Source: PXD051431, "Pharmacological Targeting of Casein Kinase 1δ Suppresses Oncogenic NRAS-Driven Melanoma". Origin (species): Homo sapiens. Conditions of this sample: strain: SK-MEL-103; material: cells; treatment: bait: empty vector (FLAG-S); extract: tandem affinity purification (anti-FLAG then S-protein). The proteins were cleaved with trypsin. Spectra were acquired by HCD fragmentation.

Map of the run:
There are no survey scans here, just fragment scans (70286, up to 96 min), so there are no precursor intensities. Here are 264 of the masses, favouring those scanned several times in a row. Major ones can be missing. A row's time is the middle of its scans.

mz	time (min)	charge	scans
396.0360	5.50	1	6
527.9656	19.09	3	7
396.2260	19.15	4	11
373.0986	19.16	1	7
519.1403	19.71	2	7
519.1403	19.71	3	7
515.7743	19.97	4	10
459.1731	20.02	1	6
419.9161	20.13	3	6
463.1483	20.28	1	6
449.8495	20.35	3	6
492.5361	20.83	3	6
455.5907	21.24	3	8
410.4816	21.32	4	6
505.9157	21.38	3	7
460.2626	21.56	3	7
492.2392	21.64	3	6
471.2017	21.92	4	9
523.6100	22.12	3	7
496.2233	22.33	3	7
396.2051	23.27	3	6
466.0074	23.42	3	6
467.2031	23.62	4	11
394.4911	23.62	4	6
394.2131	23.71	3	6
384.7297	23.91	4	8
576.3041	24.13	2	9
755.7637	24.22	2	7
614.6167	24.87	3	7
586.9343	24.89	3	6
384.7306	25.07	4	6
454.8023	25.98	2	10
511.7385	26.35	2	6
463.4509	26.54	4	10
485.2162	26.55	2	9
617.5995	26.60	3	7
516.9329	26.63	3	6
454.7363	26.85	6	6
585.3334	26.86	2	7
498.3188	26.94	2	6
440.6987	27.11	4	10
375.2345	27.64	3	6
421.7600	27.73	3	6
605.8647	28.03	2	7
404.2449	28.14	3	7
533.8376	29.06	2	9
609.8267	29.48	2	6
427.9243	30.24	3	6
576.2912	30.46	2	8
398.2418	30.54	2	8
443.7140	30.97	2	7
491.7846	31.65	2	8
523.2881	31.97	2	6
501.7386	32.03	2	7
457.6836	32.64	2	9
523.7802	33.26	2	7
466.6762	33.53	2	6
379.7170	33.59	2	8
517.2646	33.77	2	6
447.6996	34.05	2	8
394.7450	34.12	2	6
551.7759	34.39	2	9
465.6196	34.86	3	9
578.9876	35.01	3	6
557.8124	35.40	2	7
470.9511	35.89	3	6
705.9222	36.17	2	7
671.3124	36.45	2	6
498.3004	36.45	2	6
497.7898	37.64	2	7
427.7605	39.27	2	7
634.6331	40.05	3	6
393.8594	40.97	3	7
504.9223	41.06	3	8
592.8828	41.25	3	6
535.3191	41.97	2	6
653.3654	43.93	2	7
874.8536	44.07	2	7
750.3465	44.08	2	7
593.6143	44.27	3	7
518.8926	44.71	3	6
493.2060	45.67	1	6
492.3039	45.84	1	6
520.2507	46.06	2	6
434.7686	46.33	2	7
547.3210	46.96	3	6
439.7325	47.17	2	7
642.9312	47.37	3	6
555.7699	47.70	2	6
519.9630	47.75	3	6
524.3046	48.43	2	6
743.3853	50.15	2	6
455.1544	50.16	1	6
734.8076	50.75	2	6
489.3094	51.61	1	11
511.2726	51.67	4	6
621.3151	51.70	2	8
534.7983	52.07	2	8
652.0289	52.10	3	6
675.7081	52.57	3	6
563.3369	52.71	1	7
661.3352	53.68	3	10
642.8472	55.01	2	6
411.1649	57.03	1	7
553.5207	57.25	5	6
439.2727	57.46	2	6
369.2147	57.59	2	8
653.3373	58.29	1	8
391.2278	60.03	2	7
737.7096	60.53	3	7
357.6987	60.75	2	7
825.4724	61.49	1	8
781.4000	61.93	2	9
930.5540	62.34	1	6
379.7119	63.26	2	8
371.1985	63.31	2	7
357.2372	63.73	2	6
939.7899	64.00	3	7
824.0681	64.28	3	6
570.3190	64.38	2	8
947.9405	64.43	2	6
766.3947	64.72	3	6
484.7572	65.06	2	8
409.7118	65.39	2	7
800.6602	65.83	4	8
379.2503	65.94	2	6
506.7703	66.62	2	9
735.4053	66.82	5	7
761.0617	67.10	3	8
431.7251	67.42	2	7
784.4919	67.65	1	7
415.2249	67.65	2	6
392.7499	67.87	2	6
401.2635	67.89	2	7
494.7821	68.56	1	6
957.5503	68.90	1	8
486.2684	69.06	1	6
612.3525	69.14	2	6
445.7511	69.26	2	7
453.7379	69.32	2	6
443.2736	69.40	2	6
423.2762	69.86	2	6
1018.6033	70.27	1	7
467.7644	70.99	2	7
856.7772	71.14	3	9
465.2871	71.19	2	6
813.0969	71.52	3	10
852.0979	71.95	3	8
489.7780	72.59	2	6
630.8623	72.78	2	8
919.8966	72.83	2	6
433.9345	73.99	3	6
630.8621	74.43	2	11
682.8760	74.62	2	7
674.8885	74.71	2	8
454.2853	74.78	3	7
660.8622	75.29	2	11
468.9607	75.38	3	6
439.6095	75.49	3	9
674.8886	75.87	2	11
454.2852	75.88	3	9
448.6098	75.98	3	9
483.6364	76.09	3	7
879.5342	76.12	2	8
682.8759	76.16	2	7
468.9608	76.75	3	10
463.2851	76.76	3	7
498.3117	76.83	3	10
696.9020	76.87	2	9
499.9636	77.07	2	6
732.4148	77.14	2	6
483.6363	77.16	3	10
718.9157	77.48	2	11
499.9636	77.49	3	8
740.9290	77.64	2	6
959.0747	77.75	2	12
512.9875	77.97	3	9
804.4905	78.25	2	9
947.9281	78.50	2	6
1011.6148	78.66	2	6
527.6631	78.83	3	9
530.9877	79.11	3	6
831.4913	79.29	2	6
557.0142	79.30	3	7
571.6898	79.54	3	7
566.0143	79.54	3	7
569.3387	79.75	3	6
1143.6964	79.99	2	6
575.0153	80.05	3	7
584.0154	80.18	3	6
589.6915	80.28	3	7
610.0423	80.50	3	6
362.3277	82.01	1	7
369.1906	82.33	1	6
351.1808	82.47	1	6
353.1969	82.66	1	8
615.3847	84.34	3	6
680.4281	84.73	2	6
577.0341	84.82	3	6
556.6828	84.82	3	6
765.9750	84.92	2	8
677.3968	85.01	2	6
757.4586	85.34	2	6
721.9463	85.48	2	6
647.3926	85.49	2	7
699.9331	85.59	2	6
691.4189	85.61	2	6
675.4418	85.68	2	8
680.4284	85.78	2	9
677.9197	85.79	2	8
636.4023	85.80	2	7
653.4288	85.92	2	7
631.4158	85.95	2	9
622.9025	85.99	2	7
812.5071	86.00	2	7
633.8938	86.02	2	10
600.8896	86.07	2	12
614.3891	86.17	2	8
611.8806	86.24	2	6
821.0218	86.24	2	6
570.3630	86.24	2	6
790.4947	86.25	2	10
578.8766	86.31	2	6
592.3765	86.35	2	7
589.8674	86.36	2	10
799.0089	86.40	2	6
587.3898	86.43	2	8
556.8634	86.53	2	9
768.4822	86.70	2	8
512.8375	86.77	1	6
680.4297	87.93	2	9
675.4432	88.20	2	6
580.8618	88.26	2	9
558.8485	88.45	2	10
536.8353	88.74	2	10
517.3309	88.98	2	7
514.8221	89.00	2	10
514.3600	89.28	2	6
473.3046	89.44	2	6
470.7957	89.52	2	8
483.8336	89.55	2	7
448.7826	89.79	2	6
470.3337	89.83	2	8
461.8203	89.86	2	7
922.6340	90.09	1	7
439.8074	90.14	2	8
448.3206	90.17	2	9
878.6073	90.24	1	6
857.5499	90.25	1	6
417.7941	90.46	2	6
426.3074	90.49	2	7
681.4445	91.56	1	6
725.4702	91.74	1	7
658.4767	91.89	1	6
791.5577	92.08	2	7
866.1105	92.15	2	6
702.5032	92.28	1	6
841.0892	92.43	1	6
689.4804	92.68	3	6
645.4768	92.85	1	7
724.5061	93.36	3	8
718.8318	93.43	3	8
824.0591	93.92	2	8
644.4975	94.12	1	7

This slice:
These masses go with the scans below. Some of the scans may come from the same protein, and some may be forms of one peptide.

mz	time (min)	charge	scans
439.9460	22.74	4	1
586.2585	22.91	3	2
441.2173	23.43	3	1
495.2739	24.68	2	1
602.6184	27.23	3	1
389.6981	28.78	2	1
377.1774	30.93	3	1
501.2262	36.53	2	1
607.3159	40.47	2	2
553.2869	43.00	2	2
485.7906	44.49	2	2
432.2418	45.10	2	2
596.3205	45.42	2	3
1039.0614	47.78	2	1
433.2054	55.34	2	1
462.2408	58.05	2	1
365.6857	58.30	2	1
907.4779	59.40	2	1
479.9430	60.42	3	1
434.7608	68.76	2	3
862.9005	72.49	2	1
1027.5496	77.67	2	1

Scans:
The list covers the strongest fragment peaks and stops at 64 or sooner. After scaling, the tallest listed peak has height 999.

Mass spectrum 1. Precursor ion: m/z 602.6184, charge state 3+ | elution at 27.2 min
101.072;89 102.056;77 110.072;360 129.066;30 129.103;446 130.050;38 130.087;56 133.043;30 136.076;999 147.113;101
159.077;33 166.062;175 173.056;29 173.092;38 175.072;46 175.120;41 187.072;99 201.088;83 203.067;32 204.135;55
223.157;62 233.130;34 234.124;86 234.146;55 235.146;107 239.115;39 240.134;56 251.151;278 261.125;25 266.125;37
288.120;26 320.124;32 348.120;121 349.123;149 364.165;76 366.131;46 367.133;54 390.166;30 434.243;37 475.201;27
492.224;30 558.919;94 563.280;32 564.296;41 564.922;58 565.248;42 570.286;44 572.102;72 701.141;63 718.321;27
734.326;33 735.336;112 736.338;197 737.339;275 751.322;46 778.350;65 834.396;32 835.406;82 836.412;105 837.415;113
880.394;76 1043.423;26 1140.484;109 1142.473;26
Peptide matches:
- IHTGEKPYEC(cam)VQC(cam)GK, probability 0.99
Assignments: 147.113 [y1]; 204.135 [y2]; 364.165 [y3]; 492.224 [y4]; 751.322 [y6]; 1043.423 [y8]; 1140.484 [y9]; 778.350 [y13++]; 564.922 [y14+++]; 251.151 [b2]; 129.103 [y1-H2O]; 130.087 [y1-NH3]; 475.201 [y4-NH3]; 223.157 [a2]; 288.120 [int. TGE]; 390.166 [int. PYE]; 101.072 [imm Q]; 102.056 [imm E]; 110.072 [imm H]; 133.043 [imm C(cam)]; 136.076 [imm Y]

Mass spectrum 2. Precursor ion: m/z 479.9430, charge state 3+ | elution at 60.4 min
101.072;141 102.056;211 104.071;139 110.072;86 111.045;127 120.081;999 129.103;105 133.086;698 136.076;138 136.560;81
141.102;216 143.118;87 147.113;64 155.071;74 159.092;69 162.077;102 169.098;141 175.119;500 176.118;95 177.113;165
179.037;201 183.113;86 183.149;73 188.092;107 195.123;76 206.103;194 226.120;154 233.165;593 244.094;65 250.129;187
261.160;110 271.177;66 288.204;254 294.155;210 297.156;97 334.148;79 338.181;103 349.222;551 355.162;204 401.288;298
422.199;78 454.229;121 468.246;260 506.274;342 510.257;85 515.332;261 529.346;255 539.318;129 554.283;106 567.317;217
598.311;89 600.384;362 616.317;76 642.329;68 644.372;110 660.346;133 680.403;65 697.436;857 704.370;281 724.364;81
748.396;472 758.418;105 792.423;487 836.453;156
Peptide matches:
- LPQEVLNENLLR, probability 0.99
Assignments: 175.119 [y1]; 288.204 [y2]; 401.288 [y3]; 515.332 [y4]; 644.372 [y5]; 758.418 [y6]; 468.246 [b4]; 567.317 [b5]; 680.403 [b6]; 271.177 [y2-NH3]; 183.149 [a2]; 539.318 [a5]; 101.072 [imm Q]; 102.056 [imm E]

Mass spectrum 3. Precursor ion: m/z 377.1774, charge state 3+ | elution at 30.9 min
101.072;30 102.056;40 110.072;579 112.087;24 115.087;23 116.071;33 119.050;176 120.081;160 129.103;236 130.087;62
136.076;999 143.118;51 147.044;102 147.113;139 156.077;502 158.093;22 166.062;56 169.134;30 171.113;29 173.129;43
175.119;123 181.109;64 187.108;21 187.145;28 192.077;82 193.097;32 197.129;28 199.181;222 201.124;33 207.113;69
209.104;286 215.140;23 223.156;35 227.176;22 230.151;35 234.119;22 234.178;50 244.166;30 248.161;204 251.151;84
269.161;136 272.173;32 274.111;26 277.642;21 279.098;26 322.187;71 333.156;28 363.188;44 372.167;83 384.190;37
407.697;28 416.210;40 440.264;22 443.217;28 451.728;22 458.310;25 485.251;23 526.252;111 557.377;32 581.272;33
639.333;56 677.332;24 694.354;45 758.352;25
Peptide matches:
- YAHLNM(ox)DLH, probability 0.98
Assignments: 156.077 [y1]; 269.161 [y2]; 384.190 [y3]; 758.352 [y6]; 372.167 [b3]; 485.251 [b4]; 251.151 [y2-H2O]; 581.272 [y5-CH4SO]; 694.354 [y6-CH4SO]; 207.113 [a2]; 181.109 [int. AH-CO]; 209.104 [int. AH]; 322.187 [int. AHL]; 110.072 [imm H]; 136.076 [imm Y]

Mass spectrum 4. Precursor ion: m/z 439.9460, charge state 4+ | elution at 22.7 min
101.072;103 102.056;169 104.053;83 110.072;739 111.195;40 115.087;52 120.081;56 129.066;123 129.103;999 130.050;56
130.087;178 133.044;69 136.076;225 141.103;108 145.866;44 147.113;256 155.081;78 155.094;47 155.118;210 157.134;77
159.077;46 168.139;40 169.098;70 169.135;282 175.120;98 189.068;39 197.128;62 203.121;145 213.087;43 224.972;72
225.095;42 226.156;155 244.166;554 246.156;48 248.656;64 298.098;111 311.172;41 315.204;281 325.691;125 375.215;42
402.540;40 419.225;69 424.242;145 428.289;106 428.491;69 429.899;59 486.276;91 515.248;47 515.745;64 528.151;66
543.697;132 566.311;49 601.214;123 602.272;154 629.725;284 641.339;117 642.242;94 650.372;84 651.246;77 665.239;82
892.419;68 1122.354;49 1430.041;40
Peptide matches:
- HC(cam)DDDGRTEN(deam)GALAPK, probability 0.95
Assignments: 147.113 [y1]; 244.166 [y2]; 315.204 [y3]; 428.289 [y4]; 298.098 [b2]; 528.151 [b4]; 543.697 [b9++]; 601.214 [b10++]; 629.725 [b11++]; 665.239 [b12++]; 129.103 [y1-H2O]; 130.087 [y1-NH3]; 226.156 [y2-H2O]; 102.056 [imm E]; 110.072 [imm H]; 133.044 [imm C(cam)]

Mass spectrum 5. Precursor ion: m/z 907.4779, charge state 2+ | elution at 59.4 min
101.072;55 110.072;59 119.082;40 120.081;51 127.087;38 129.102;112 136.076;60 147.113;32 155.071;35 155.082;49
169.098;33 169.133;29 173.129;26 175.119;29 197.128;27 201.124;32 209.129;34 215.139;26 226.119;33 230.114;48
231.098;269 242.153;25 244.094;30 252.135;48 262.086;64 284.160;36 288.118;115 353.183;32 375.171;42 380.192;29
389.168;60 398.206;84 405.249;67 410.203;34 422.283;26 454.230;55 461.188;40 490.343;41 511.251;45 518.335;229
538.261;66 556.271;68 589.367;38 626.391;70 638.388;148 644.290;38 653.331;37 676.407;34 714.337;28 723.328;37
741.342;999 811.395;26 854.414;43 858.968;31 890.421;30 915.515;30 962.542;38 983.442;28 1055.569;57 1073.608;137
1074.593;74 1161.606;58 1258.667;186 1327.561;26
Peptide matches:
- ASPATQPPPLLPPSATGPD, probability 0.90
Assignments: 231.098 [y2]; 288.118 [y3]; 389.168 [y4]; 644.290 [y7]; 741.342 [y8]; 854.414 [y9]; 1161.606 [y12]; 1258.667 [y13]; 556.271 [b6]; 653.331 [b7]; 1073.608 [b11]; 723.328 [y8-H2O]; 410.203 [b5-H2O]; 538.261 [b6-H2O]; 1055.569 [b11-H2O]; 127.087 [int. GP-CO]; 155.082 [int. GP]; 169.098 [int. PA]; 226.119 [int. QP]; 230.114 [int. TQ]; 353.183 [int. PPSA]; 398.206 [int. PATQ]; 405.249 [int. PPPL]; 454.230 [int. PPSAT]; 511.251 [int. PPSATG]; 518.335 [int. PPPLL]; 101.072 [imm Q]

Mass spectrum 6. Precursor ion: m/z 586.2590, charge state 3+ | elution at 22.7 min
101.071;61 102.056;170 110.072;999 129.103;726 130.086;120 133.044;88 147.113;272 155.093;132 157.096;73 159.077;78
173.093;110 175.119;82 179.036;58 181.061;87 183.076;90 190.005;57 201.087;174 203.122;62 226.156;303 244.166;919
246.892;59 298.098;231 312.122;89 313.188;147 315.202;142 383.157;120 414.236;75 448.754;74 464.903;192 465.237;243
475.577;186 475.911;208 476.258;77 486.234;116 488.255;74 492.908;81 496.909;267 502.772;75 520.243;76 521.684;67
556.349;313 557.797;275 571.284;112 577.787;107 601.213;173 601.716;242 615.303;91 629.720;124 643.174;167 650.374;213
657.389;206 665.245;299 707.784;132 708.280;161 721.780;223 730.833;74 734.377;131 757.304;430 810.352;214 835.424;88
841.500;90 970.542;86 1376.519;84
Same neutral mass as scan 4, in a different charge state and at about the same time. The peaks in common include scan 4's b2, b10++, b11++, b12++, y1, y2 and y3.
Peptide matches:
- HC(cam)DDDGRTEN(deam)GALAPK, probability 0.95
Assignments: 147.113 [y1]; 244.166 [y2]; 315.202 [y3]; 556.349 [y6]; 557.797 [y11++]; 615.303 [y12++]; 810.352 [y15++]; 298.098 [b2]; 643.174 [b5]; 601.213 [b10++]; 629.720 [b11++]; 665.245 [b12++]; 721.780 [b13++]; 757.304 [b14++]; 129.103 [y1-H2O]; 130.086 [y1-NH3]; 226.156 [y2-H2O]; 313.188 [int. GALA]; 102.056 [imm E]; 110.072 [imm H]; 133.044 [imm C(cam)]; 601.716 [b10++ 13C]

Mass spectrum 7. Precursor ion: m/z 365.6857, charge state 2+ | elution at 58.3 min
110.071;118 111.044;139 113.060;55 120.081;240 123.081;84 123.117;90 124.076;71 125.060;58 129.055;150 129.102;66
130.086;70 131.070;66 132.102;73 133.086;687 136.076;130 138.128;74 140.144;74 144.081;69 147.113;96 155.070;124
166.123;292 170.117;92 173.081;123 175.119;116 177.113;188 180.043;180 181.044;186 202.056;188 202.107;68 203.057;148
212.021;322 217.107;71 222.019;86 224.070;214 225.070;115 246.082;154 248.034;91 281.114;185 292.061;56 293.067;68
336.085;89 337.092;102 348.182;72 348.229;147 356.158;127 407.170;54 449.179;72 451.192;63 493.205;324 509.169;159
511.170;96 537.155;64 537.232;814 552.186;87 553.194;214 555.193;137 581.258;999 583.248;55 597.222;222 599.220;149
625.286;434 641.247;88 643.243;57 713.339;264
Peptide matches: no reliable match

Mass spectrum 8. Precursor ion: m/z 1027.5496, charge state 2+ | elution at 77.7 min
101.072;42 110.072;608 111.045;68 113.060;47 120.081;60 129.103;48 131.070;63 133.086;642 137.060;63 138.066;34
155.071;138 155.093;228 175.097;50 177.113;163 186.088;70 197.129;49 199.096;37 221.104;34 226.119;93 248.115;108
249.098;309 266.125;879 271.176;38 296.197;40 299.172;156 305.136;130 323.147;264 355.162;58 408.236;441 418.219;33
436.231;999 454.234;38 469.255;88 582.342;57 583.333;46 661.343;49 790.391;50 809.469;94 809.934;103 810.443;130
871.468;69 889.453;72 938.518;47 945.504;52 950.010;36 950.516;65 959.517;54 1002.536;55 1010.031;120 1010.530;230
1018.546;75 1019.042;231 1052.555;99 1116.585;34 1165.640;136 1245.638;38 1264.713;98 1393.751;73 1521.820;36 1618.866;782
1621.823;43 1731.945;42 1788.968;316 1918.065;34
Peptide matches:
- HQGLPQEVLNENLLRFF, probability 0.99
Assignments: 469.255 [y3]; 582.342 [y4]; 809.469 [y6]; 938.518 [y7]; 1052.555 [y8]; 1165.640 [y9]; 1264.713 [y10]; 1393.751 [y11]; 1521.820 [y12]; 1618.866 [y13]; 809.934 [y13++]; 1731.945 [y14]; 1788.968 [y15]; 266.125 [b2]; 323.147 [b3]; 436.231 [b4]; 661.343 [b6]; 790.391 [b7]; 889.453 [b8]; 1002.536 [b9]; 1116.585 [b10]; 1245.638 [b11]; 871.468 [b15++]; 950.010 [y16-H2O++]; 248.115 [b2-H2O]; 249.098 [b2-NH3]; 305.136 [b3-H2O]; 418.219 [b4-H2O]; 408.236 [a4]; 1018.546 [parent-H2O++]; 1019.042 [parent-NH3++]; 186.088 [int. QG]; 226.119 [int. PQ]; 299.172 [int. QGL]; 355.162 [int. PQE]; 454.234 [int. PQEV]; 101.072 [imm Q]; 110.072 [imm H]; 120.081 [imm F]; 810.443 [y13++ 13C]; 950.516 [y16-H2O++ 13C]

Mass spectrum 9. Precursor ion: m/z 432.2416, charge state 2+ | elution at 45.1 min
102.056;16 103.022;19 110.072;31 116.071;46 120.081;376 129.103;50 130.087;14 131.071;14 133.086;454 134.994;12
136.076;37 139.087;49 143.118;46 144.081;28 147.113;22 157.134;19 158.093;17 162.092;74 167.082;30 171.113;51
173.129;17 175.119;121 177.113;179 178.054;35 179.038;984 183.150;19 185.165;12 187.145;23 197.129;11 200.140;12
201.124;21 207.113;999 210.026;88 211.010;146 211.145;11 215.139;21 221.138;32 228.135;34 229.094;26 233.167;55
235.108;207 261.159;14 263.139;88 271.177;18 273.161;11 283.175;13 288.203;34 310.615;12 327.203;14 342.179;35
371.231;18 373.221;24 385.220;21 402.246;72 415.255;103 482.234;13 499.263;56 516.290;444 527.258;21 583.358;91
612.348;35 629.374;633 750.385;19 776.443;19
Peptide matches:
- SFINNLR, probability 0.99
Assignments: 175.119 [y1]; 288.203 [y2]; 402.246 [y3]; 516.290 [y4]; 629.374 [y5]; 776.443 [y6]; 235.108 [b2]; 158.093 [y1-NH3]; 271.177 [y2-NH3]; 385.220 [y3-NH3]; 499.263 [y4-NH3]; 612.348 [y5-NH3]; 207.113 [a2]; 200.140 [int. IN-CO]; 228.135 [int. IN]; 229.094 [int. NN]; 233.167 [int. FI-CO]; 261.159 [int. FI]; 342.179 [int. INN]; 120.081 [imm F]

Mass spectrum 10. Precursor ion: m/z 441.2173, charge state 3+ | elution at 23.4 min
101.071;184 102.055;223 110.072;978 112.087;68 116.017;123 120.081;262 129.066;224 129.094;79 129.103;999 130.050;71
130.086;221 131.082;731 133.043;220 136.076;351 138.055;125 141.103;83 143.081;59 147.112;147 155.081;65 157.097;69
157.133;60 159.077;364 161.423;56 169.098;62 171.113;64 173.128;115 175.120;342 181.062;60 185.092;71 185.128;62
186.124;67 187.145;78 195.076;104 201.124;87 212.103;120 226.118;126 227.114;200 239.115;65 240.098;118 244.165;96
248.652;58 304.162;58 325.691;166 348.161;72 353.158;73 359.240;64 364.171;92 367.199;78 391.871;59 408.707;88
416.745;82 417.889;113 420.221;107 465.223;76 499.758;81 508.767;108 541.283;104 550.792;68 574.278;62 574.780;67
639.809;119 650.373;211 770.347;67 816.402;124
Peptide matches: not identified

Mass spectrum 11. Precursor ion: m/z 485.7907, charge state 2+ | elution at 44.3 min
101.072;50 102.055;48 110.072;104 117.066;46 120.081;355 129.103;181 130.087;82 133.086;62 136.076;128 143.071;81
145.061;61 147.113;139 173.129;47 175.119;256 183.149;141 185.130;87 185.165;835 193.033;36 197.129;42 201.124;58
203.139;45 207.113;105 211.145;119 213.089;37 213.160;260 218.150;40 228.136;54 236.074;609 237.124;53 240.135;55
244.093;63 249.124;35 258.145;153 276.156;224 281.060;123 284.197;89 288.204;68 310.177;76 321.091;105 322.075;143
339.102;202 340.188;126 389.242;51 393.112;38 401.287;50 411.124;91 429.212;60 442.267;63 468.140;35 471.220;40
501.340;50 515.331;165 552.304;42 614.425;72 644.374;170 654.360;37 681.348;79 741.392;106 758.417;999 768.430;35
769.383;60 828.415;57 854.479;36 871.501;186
Against scan 2, this peptide measures about 467.24 Da lighter. Recurring here: that scan's y1, y2, y3, y4, y5 and y6. Shifted by that mass: that scan's b6 to 213.160 (b2 here).
Peptide matches:
- VLNENLLR, probability 0.99
Assignments: 175.119 [y1]; 288.204 [y2]; 401.287 [y3]; 515.331 [y4]; 644.374 [y5]; 758.417 [y6]; 871.501 [y7]; 213.160 [b2]; 741.392 [y6-NH3]; 854.479 [y7-NH3]; 310.177 [b3-NH3]; 185.165 [a2]; 471.220 [int. LNEN]; 102.055 [imm E]

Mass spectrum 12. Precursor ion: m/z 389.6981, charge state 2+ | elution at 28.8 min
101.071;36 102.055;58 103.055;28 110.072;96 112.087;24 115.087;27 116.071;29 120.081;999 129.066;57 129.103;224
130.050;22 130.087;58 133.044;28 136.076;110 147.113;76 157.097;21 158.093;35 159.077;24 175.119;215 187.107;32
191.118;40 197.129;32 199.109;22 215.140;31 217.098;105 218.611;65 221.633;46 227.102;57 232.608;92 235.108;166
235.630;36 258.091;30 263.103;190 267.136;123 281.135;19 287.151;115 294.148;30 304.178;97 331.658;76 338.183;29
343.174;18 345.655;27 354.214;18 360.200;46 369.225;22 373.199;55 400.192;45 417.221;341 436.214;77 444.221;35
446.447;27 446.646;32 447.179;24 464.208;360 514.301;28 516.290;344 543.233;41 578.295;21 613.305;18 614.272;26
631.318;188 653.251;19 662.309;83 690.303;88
Peptide matches:
- FDVGGQR, probability 0.99
Assignments: 175.119 [y1]; 360.200 [y3]; 417.221 [y4]; 516.290 [y5]; 631.318 [y6]; 263.103 [b2]; 158.093 [y1-NH3]; 343.174 [y3-NH3]; 400.192 [y4-NH3]; 613.305 [y6-H2O]; 235.108 [a2]; 129.103 [int. VG-CO]; 157.097 [int. VG]; 101.071 [imm Q]; 112.087 [imm R-NH3]; 120.081 [imm F]

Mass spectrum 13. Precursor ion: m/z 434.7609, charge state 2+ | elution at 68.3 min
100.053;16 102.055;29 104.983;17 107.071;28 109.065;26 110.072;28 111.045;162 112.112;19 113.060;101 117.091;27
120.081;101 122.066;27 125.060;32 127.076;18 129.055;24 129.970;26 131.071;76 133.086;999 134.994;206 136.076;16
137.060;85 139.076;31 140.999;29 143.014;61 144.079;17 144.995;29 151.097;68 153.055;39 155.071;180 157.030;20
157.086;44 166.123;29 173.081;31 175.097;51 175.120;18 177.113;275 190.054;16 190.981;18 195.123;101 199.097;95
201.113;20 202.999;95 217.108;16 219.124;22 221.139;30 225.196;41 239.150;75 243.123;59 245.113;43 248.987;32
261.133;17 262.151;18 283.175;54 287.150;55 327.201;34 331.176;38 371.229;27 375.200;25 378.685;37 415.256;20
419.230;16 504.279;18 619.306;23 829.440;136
Peptide matches: unassigned

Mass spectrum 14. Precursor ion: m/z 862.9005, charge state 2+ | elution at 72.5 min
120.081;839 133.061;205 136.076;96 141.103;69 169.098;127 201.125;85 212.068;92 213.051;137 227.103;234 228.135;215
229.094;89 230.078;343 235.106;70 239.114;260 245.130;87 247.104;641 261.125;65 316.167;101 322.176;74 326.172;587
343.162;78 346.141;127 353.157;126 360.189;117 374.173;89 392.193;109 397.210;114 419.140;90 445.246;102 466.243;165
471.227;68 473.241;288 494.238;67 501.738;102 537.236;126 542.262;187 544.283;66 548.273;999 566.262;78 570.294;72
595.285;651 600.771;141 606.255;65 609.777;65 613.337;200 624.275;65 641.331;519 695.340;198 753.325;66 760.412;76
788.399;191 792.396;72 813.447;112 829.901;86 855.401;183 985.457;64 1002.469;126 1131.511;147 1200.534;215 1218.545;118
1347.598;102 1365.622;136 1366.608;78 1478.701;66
Peptide matches:
- THNLEPYFESFINN, probability 0.99
Assignments: 133.061 [y1]; 247.104 [y2]; 360.189 [y3]; 239.114 [b2]; 353.157 [b3]; 466.243 [b4]; 595.285 [b5]; 855.401 [b7]; 1002.469 [b8]; 501.738 [b8++]; 1131.511 [b9]; 566.262 [b9++]; 1218.545 [b10]; 609.777 [b10++]; 1365.622 [b11]; 1478.701 [b12]; 229.094 [y2-H2O]; 230.078 [y2-NH3]; 343.162 [y3-NH3]; 1200.534 [b10-H2O]; 600.771 [b10-H2O++]; 1347.598 [b11-H2O]; 227.103 [int. EP]; 228.135 [int. NL]; 235.106 [int. SF]; 261.125 [int. PY]; 494.238 [int. HNLE]; 537.236 [int. EPYF]; 120.081 [imm F]; 136.076 [imm Y]

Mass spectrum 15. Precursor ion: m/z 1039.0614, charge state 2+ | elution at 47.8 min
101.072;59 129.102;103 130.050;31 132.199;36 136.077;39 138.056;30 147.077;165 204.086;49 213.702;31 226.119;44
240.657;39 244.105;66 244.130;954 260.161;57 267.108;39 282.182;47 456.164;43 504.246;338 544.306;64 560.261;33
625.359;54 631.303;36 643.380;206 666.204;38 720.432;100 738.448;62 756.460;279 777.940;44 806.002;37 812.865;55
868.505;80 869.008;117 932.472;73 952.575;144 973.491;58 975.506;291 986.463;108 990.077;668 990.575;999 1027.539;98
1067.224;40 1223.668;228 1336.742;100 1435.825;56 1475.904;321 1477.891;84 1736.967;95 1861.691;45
Peptide matches: unidentified

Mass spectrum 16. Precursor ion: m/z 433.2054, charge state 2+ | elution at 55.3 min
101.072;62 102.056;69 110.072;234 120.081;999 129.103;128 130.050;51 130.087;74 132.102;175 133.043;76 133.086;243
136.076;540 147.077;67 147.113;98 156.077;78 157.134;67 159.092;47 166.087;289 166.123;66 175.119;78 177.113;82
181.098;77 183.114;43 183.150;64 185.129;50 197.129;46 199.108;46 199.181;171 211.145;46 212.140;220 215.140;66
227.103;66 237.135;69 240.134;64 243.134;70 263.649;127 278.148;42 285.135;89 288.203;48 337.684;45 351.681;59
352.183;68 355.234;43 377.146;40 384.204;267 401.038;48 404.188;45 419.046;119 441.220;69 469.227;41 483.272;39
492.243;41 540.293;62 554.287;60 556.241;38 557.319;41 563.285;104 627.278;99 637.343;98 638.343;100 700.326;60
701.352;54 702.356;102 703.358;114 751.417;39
Peptide matches:
- VFHVGC(cam)F, probability 0.50
Assignments: 166.087 [y1]; 384.204 [b3]; 483.272 [b4]; 540.293 [b5]; 700.326 [b6]; 110.072 [imm H]; 120.081 [imm F]; 133.043 [imm C(cam)]

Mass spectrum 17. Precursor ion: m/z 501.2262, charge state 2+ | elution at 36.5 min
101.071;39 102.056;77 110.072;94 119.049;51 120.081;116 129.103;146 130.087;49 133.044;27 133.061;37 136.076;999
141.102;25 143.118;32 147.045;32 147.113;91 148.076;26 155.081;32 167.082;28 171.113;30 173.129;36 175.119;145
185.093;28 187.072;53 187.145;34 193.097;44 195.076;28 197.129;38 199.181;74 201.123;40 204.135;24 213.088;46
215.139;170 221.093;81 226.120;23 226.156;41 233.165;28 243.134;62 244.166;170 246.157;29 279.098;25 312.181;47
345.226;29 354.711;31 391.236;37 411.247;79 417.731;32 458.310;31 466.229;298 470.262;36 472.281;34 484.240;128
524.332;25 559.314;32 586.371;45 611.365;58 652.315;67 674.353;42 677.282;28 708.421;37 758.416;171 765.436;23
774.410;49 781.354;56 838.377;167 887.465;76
Peptide matches:
- YGETC(cam)FPK, probability 0.99
Assignments: 147.113 [y1]; 244.166 [y2]; 391.236 [y3]; 652.315 [y5]; 781.354 [y6]; 838.377 [y7]; 221.093 [b2]; 129.103 [y1-H2O]; 130.087 [y1-NH3]; 226.156 [y2-H2O]; 193.097 [a2]; 102.056 [imm E]; 120.081 [imm F]; 133.044 [imm C(cam)]; 136.076 [imm Y]

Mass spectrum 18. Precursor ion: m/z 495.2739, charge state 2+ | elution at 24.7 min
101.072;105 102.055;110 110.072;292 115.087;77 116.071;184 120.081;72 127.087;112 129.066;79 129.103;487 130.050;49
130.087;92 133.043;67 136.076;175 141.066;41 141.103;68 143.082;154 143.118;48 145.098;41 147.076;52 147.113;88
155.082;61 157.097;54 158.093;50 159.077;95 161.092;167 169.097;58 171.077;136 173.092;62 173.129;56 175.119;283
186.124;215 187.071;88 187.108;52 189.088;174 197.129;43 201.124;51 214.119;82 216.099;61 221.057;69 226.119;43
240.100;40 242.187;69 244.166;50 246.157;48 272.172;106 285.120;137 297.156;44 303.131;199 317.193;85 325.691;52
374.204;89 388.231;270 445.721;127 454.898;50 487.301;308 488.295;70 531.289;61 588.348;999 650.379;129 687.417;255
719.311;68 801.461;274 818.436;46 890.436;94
Peptide matches:
- STNVTVAAAR, probability 0.99
Assignments: 175.119 [y1]; 246.157 [y2]; 317.193 [y3]; 388.231 [y4]; 487.301 [y5]; 588.348 [y6]; 687.417 [y7]; 801.461 [y8]; 189.088 [b2]; 303.131 [b3]; 158.093 [y1-NH3]; 171.077 [b2-H2O]; 285.120 [b3-H2O]; 161.092 [a2]; 115.087 [int. AA-CO]; 143.082 [int. AA]; 173.129 [int. VT-CO]; 186.124 [int. NV-CO]; 201.124 [int. VT]; 214.119 [int. NV]; 216.099 [int. TN]

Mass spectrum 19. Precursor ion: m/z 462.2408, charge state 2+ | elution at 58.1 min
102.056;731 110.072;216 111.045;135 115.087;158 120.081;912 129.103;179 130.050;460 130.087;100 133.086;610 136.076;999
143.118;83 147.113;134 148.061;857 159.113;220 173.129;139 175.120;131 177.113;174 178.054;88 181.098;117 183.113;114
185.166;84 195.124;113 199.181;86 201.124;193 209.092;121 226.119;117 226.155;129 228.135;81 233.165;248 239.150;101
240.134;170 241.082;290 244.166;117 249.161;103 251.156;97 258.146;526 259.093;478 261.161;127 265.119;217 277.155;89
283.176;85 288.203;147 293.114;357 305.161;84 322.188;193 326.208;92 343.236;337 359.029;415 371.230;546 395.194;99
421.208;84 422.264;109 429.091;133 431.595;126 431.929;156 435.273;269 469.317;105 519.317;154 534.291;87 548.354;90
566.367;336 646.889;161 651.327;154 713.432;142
Peptide matches:
- ISGLIYEE, probability 0.95
Assignments: 148.061 [y1]; 201.124 [b2]; 258.146 [b3]; 371.230 [b4]; 130.050 [y1-H2O]; 259.093 [y2-H2O]; 183.113 [b2-H2O]; 240.134 [b3-H2O]; 173.129 [a2]; 343.236 [a4]; 102.056 [imm E]; 136.076 [imm Y]

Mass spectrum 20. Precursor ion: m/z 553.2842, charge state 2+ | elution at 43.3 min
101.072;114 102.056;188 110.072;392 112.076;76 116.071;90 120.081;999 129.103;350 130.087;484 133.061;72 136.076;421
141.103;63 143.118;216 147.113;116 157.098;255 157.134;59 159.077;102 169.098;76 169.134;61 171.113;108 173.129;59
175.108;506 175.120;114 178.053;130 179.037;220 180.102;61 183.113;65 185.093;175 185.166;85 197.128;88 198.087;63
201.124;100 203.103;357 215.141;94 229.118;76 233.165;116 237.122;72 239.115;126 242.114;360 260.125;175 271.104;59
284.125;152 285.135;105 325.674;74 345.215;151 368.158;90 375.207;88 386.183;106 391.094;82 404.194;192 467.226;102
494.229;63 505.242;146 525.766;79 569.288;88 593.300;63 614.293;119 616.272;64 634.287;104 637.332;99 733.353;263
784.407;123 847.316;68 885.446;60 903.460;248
Peptide matches:
- TTGIVETHFT, probability 0.99
Assignments: 404.194 [y3]; 505.242 [y4]; 634.287 [y5]; 733.353 [y6]; 903.460 [y8]; 203.103 [b2]; 260.125 [b3]; 102.056 [y1-H2O]; 386.183 [y3-H2O]; 616.272 [y5-H2O]; 885.446 [y8-H2O]; 185.093 [b2-H2O]; 242.114 [b3-H2O]; 175.108 [a2]; 143.118 [int. GI-CO]; 159.077 [int. TG]; 171.113 [int. GI]; 201.124 [int. VE-CO]; 229.118 [int. VE]; 239.115 [int. TH]; 285.135 [int. HF]; 368.158 [int. ETH]; 467.226 [int. VETH]; 110.072 [imm H]; 120.081 [imm F]

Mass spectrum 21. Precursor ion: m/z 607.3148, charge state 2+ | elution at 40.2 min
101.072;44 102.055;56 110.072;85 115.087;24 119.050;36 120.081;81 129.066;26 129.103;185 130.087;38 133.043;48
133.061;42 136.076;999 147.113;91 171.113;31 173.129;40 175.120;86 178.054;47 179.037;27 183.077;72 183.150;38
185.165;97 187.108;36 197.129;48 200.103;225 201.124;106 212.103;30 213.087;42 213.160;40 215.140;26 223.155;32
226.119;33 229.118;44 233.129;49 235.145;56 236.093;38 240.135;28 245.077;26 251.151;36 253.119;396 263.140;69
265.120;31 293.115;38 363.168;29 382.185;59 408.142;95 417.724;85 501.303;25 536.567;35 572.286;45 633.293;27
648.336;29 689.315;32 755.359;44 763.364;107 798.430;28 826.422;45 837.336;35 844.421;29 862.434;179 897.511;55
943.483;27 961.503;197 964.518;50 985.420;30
Peptide matches:
- KTVTAM(ox)DVVYA, probability 0.99
Assignments: 253.119 [y2]; 501.303 [b5]; 648.336 [b6]; 763.364 [b7]; 382.185 [b7++]; 862.434 [b8]; 961.503 [b9]; 798.430 [b8-CH4SO]; 844.421 [b8-H2O]; 943.483 [b9-H2O]; 173.129 [int. TV-CO]; 201.124 [int. TV]; 235.145 [int. VY-CO]; 263.140 [int. VY]; 136.076 [imm Y]

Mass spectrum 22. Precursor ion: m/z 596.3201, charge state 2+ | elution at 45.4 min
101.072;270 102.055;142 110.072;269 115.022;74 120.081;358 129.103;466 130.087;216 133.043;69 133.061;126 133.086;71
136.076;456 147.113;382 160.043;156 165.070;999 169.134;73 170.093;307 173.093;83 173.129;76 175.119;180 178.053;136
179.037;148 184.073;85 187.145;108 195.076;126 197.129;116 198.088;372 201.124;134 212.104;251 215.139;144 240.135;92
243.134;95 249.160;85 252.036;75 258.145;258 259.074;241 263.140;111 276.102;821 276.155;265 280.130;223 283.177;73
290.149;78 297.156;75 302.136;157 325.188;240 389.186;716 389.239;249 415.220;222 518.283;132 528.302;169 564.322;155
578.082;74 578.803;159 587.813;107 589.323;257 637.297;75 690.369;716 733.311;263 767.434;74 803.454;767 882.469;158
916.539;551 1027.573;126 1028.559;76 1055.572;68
Peptide matches:
- M(ox)QLLTAEIEK, probability 0.99
Assignments: 147.113 [y1]; 276.155 [y2]; 389.239 [y3]; 518.283 [y4]; 589.323 [y5]; 690.369 [y6]; 803.454 [y7]; 916.539 [y8]; 276.102 [b2]; 389.186 [b3]; 129.103 [y1-H2O]; 130.087 [y1-NH3]; 258.145 [y2-H2O]; 1027.573 [y9-NH3]; 212.104 [b2-CH4SO]; 259.074 [b2-NH3]; 325.188 [b3-CH4SO]; 564.322 [parent-CH4SO++]; 173.093 [int. TA]; 187.145 [int. LT-CO]; 197.129 [int. LT-H2O]; 215.139 [int. LT]; 243.134 [int. EI]; 302.136 [int. TAE]; 415.220 [int. LTAE]; 101.072 [imm Q]; 102.055 [imm E]

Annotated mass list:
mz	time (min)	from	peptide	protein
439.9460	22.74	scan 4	HC(cam)DDDGRTEN(deam)GALAPK	ZNF24
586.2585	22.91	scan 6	HC(cam)DDDGRTEN(deam)GALAPK	ZNF24
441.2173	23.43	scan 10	unknown	-
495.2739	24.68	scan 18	STNVTVAAAR	ZNF326
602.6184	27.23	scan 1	IHTGEKPYEC(cam)VQC(cam)GK	ZNF24
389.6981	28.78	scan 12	FDVGGQR	GNAI3 (or a close relative)
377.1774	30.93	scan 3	YAHLNM(ox)DLH	KHDRBS1
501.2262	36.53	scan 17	YGETC(cam)FPK	ZNF24
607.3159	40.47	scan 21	KTVTAM(ox)DVVYA	H4C1
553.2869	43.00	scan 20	TTGIVETHFT	GNAI3 (or a close relative)
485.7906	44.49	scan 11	VLNENLLR	CSN1S1 of Bos taurus, a contaminant
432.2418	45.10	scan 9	SFINNLR	KRT1 (or a close relative), a contaminant
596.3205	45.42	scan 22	M(ox)QLLTAEIEK	KHDRBS1
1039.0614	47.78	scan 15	unknown	-
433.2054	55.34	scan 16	VFHVGC(cam)F (uncertain)	TRIP6, if the peptide is right
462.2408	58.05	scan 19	ISGLIYEE	H4C1
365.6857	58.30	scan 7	unknown	-
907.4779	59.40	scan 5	ASPATQPPPLLPPSATGPD	KHDRBS1
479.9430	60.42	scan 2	LPQEVLNENLLR	CSN1S1 of Bos taurus, a contaminant
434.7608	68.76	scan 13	unknown	-
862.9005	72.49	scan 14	THNLEPYFESFINN	KRT1 (or a close relative), a contaminant
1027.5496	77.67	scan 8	HQGLPQEVLNENLLRFF	CSN1S1 of Bos taurus, a contaminant

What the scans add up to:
- Scans 1, 4, 6 and 17: 3 peptides of Zinc finger protein 24 (ZNF24, P17028). These scans cover residues 188-203, 229-236 and 328-342 of its 368 residues.
- Scans 2, 8 and 11: 3 peptides of Alpha-S1-casein (CSN1S1, P02662, Bos taurus), a common contaminant. These scans cover residues 23-39 of its 214 residues.
- Scans 3, 5 and 22: 3 peptides of KH domain-containing, RNA-binding, signal transduction-associated protein 1 (KHDRBS1, Q07666). These scans cover residues 57-75, 122-131 and 220-228 of its 443 residues.
- Scans 9 and 14: 2 peptides of Keratin, type II cytoskeletal 1 (KRT1, P04264), a common contaminant. These scans cover residues 224-239 of its 644 residues.
- Scans 12 and 20: 2 peptides of Guanine nucleotide-binding protein G(i) subunit alpha-3 (GNAI3, P08754). These scans cover residues 181-190 and 199-205 of its 354 residues. Each could also come from a close relative.
- Scans 19 and 21: 2 peptides of Histone H4 (H4C1, P62805). These scans cover residues 47-54 and 80-90 of its 103 residues.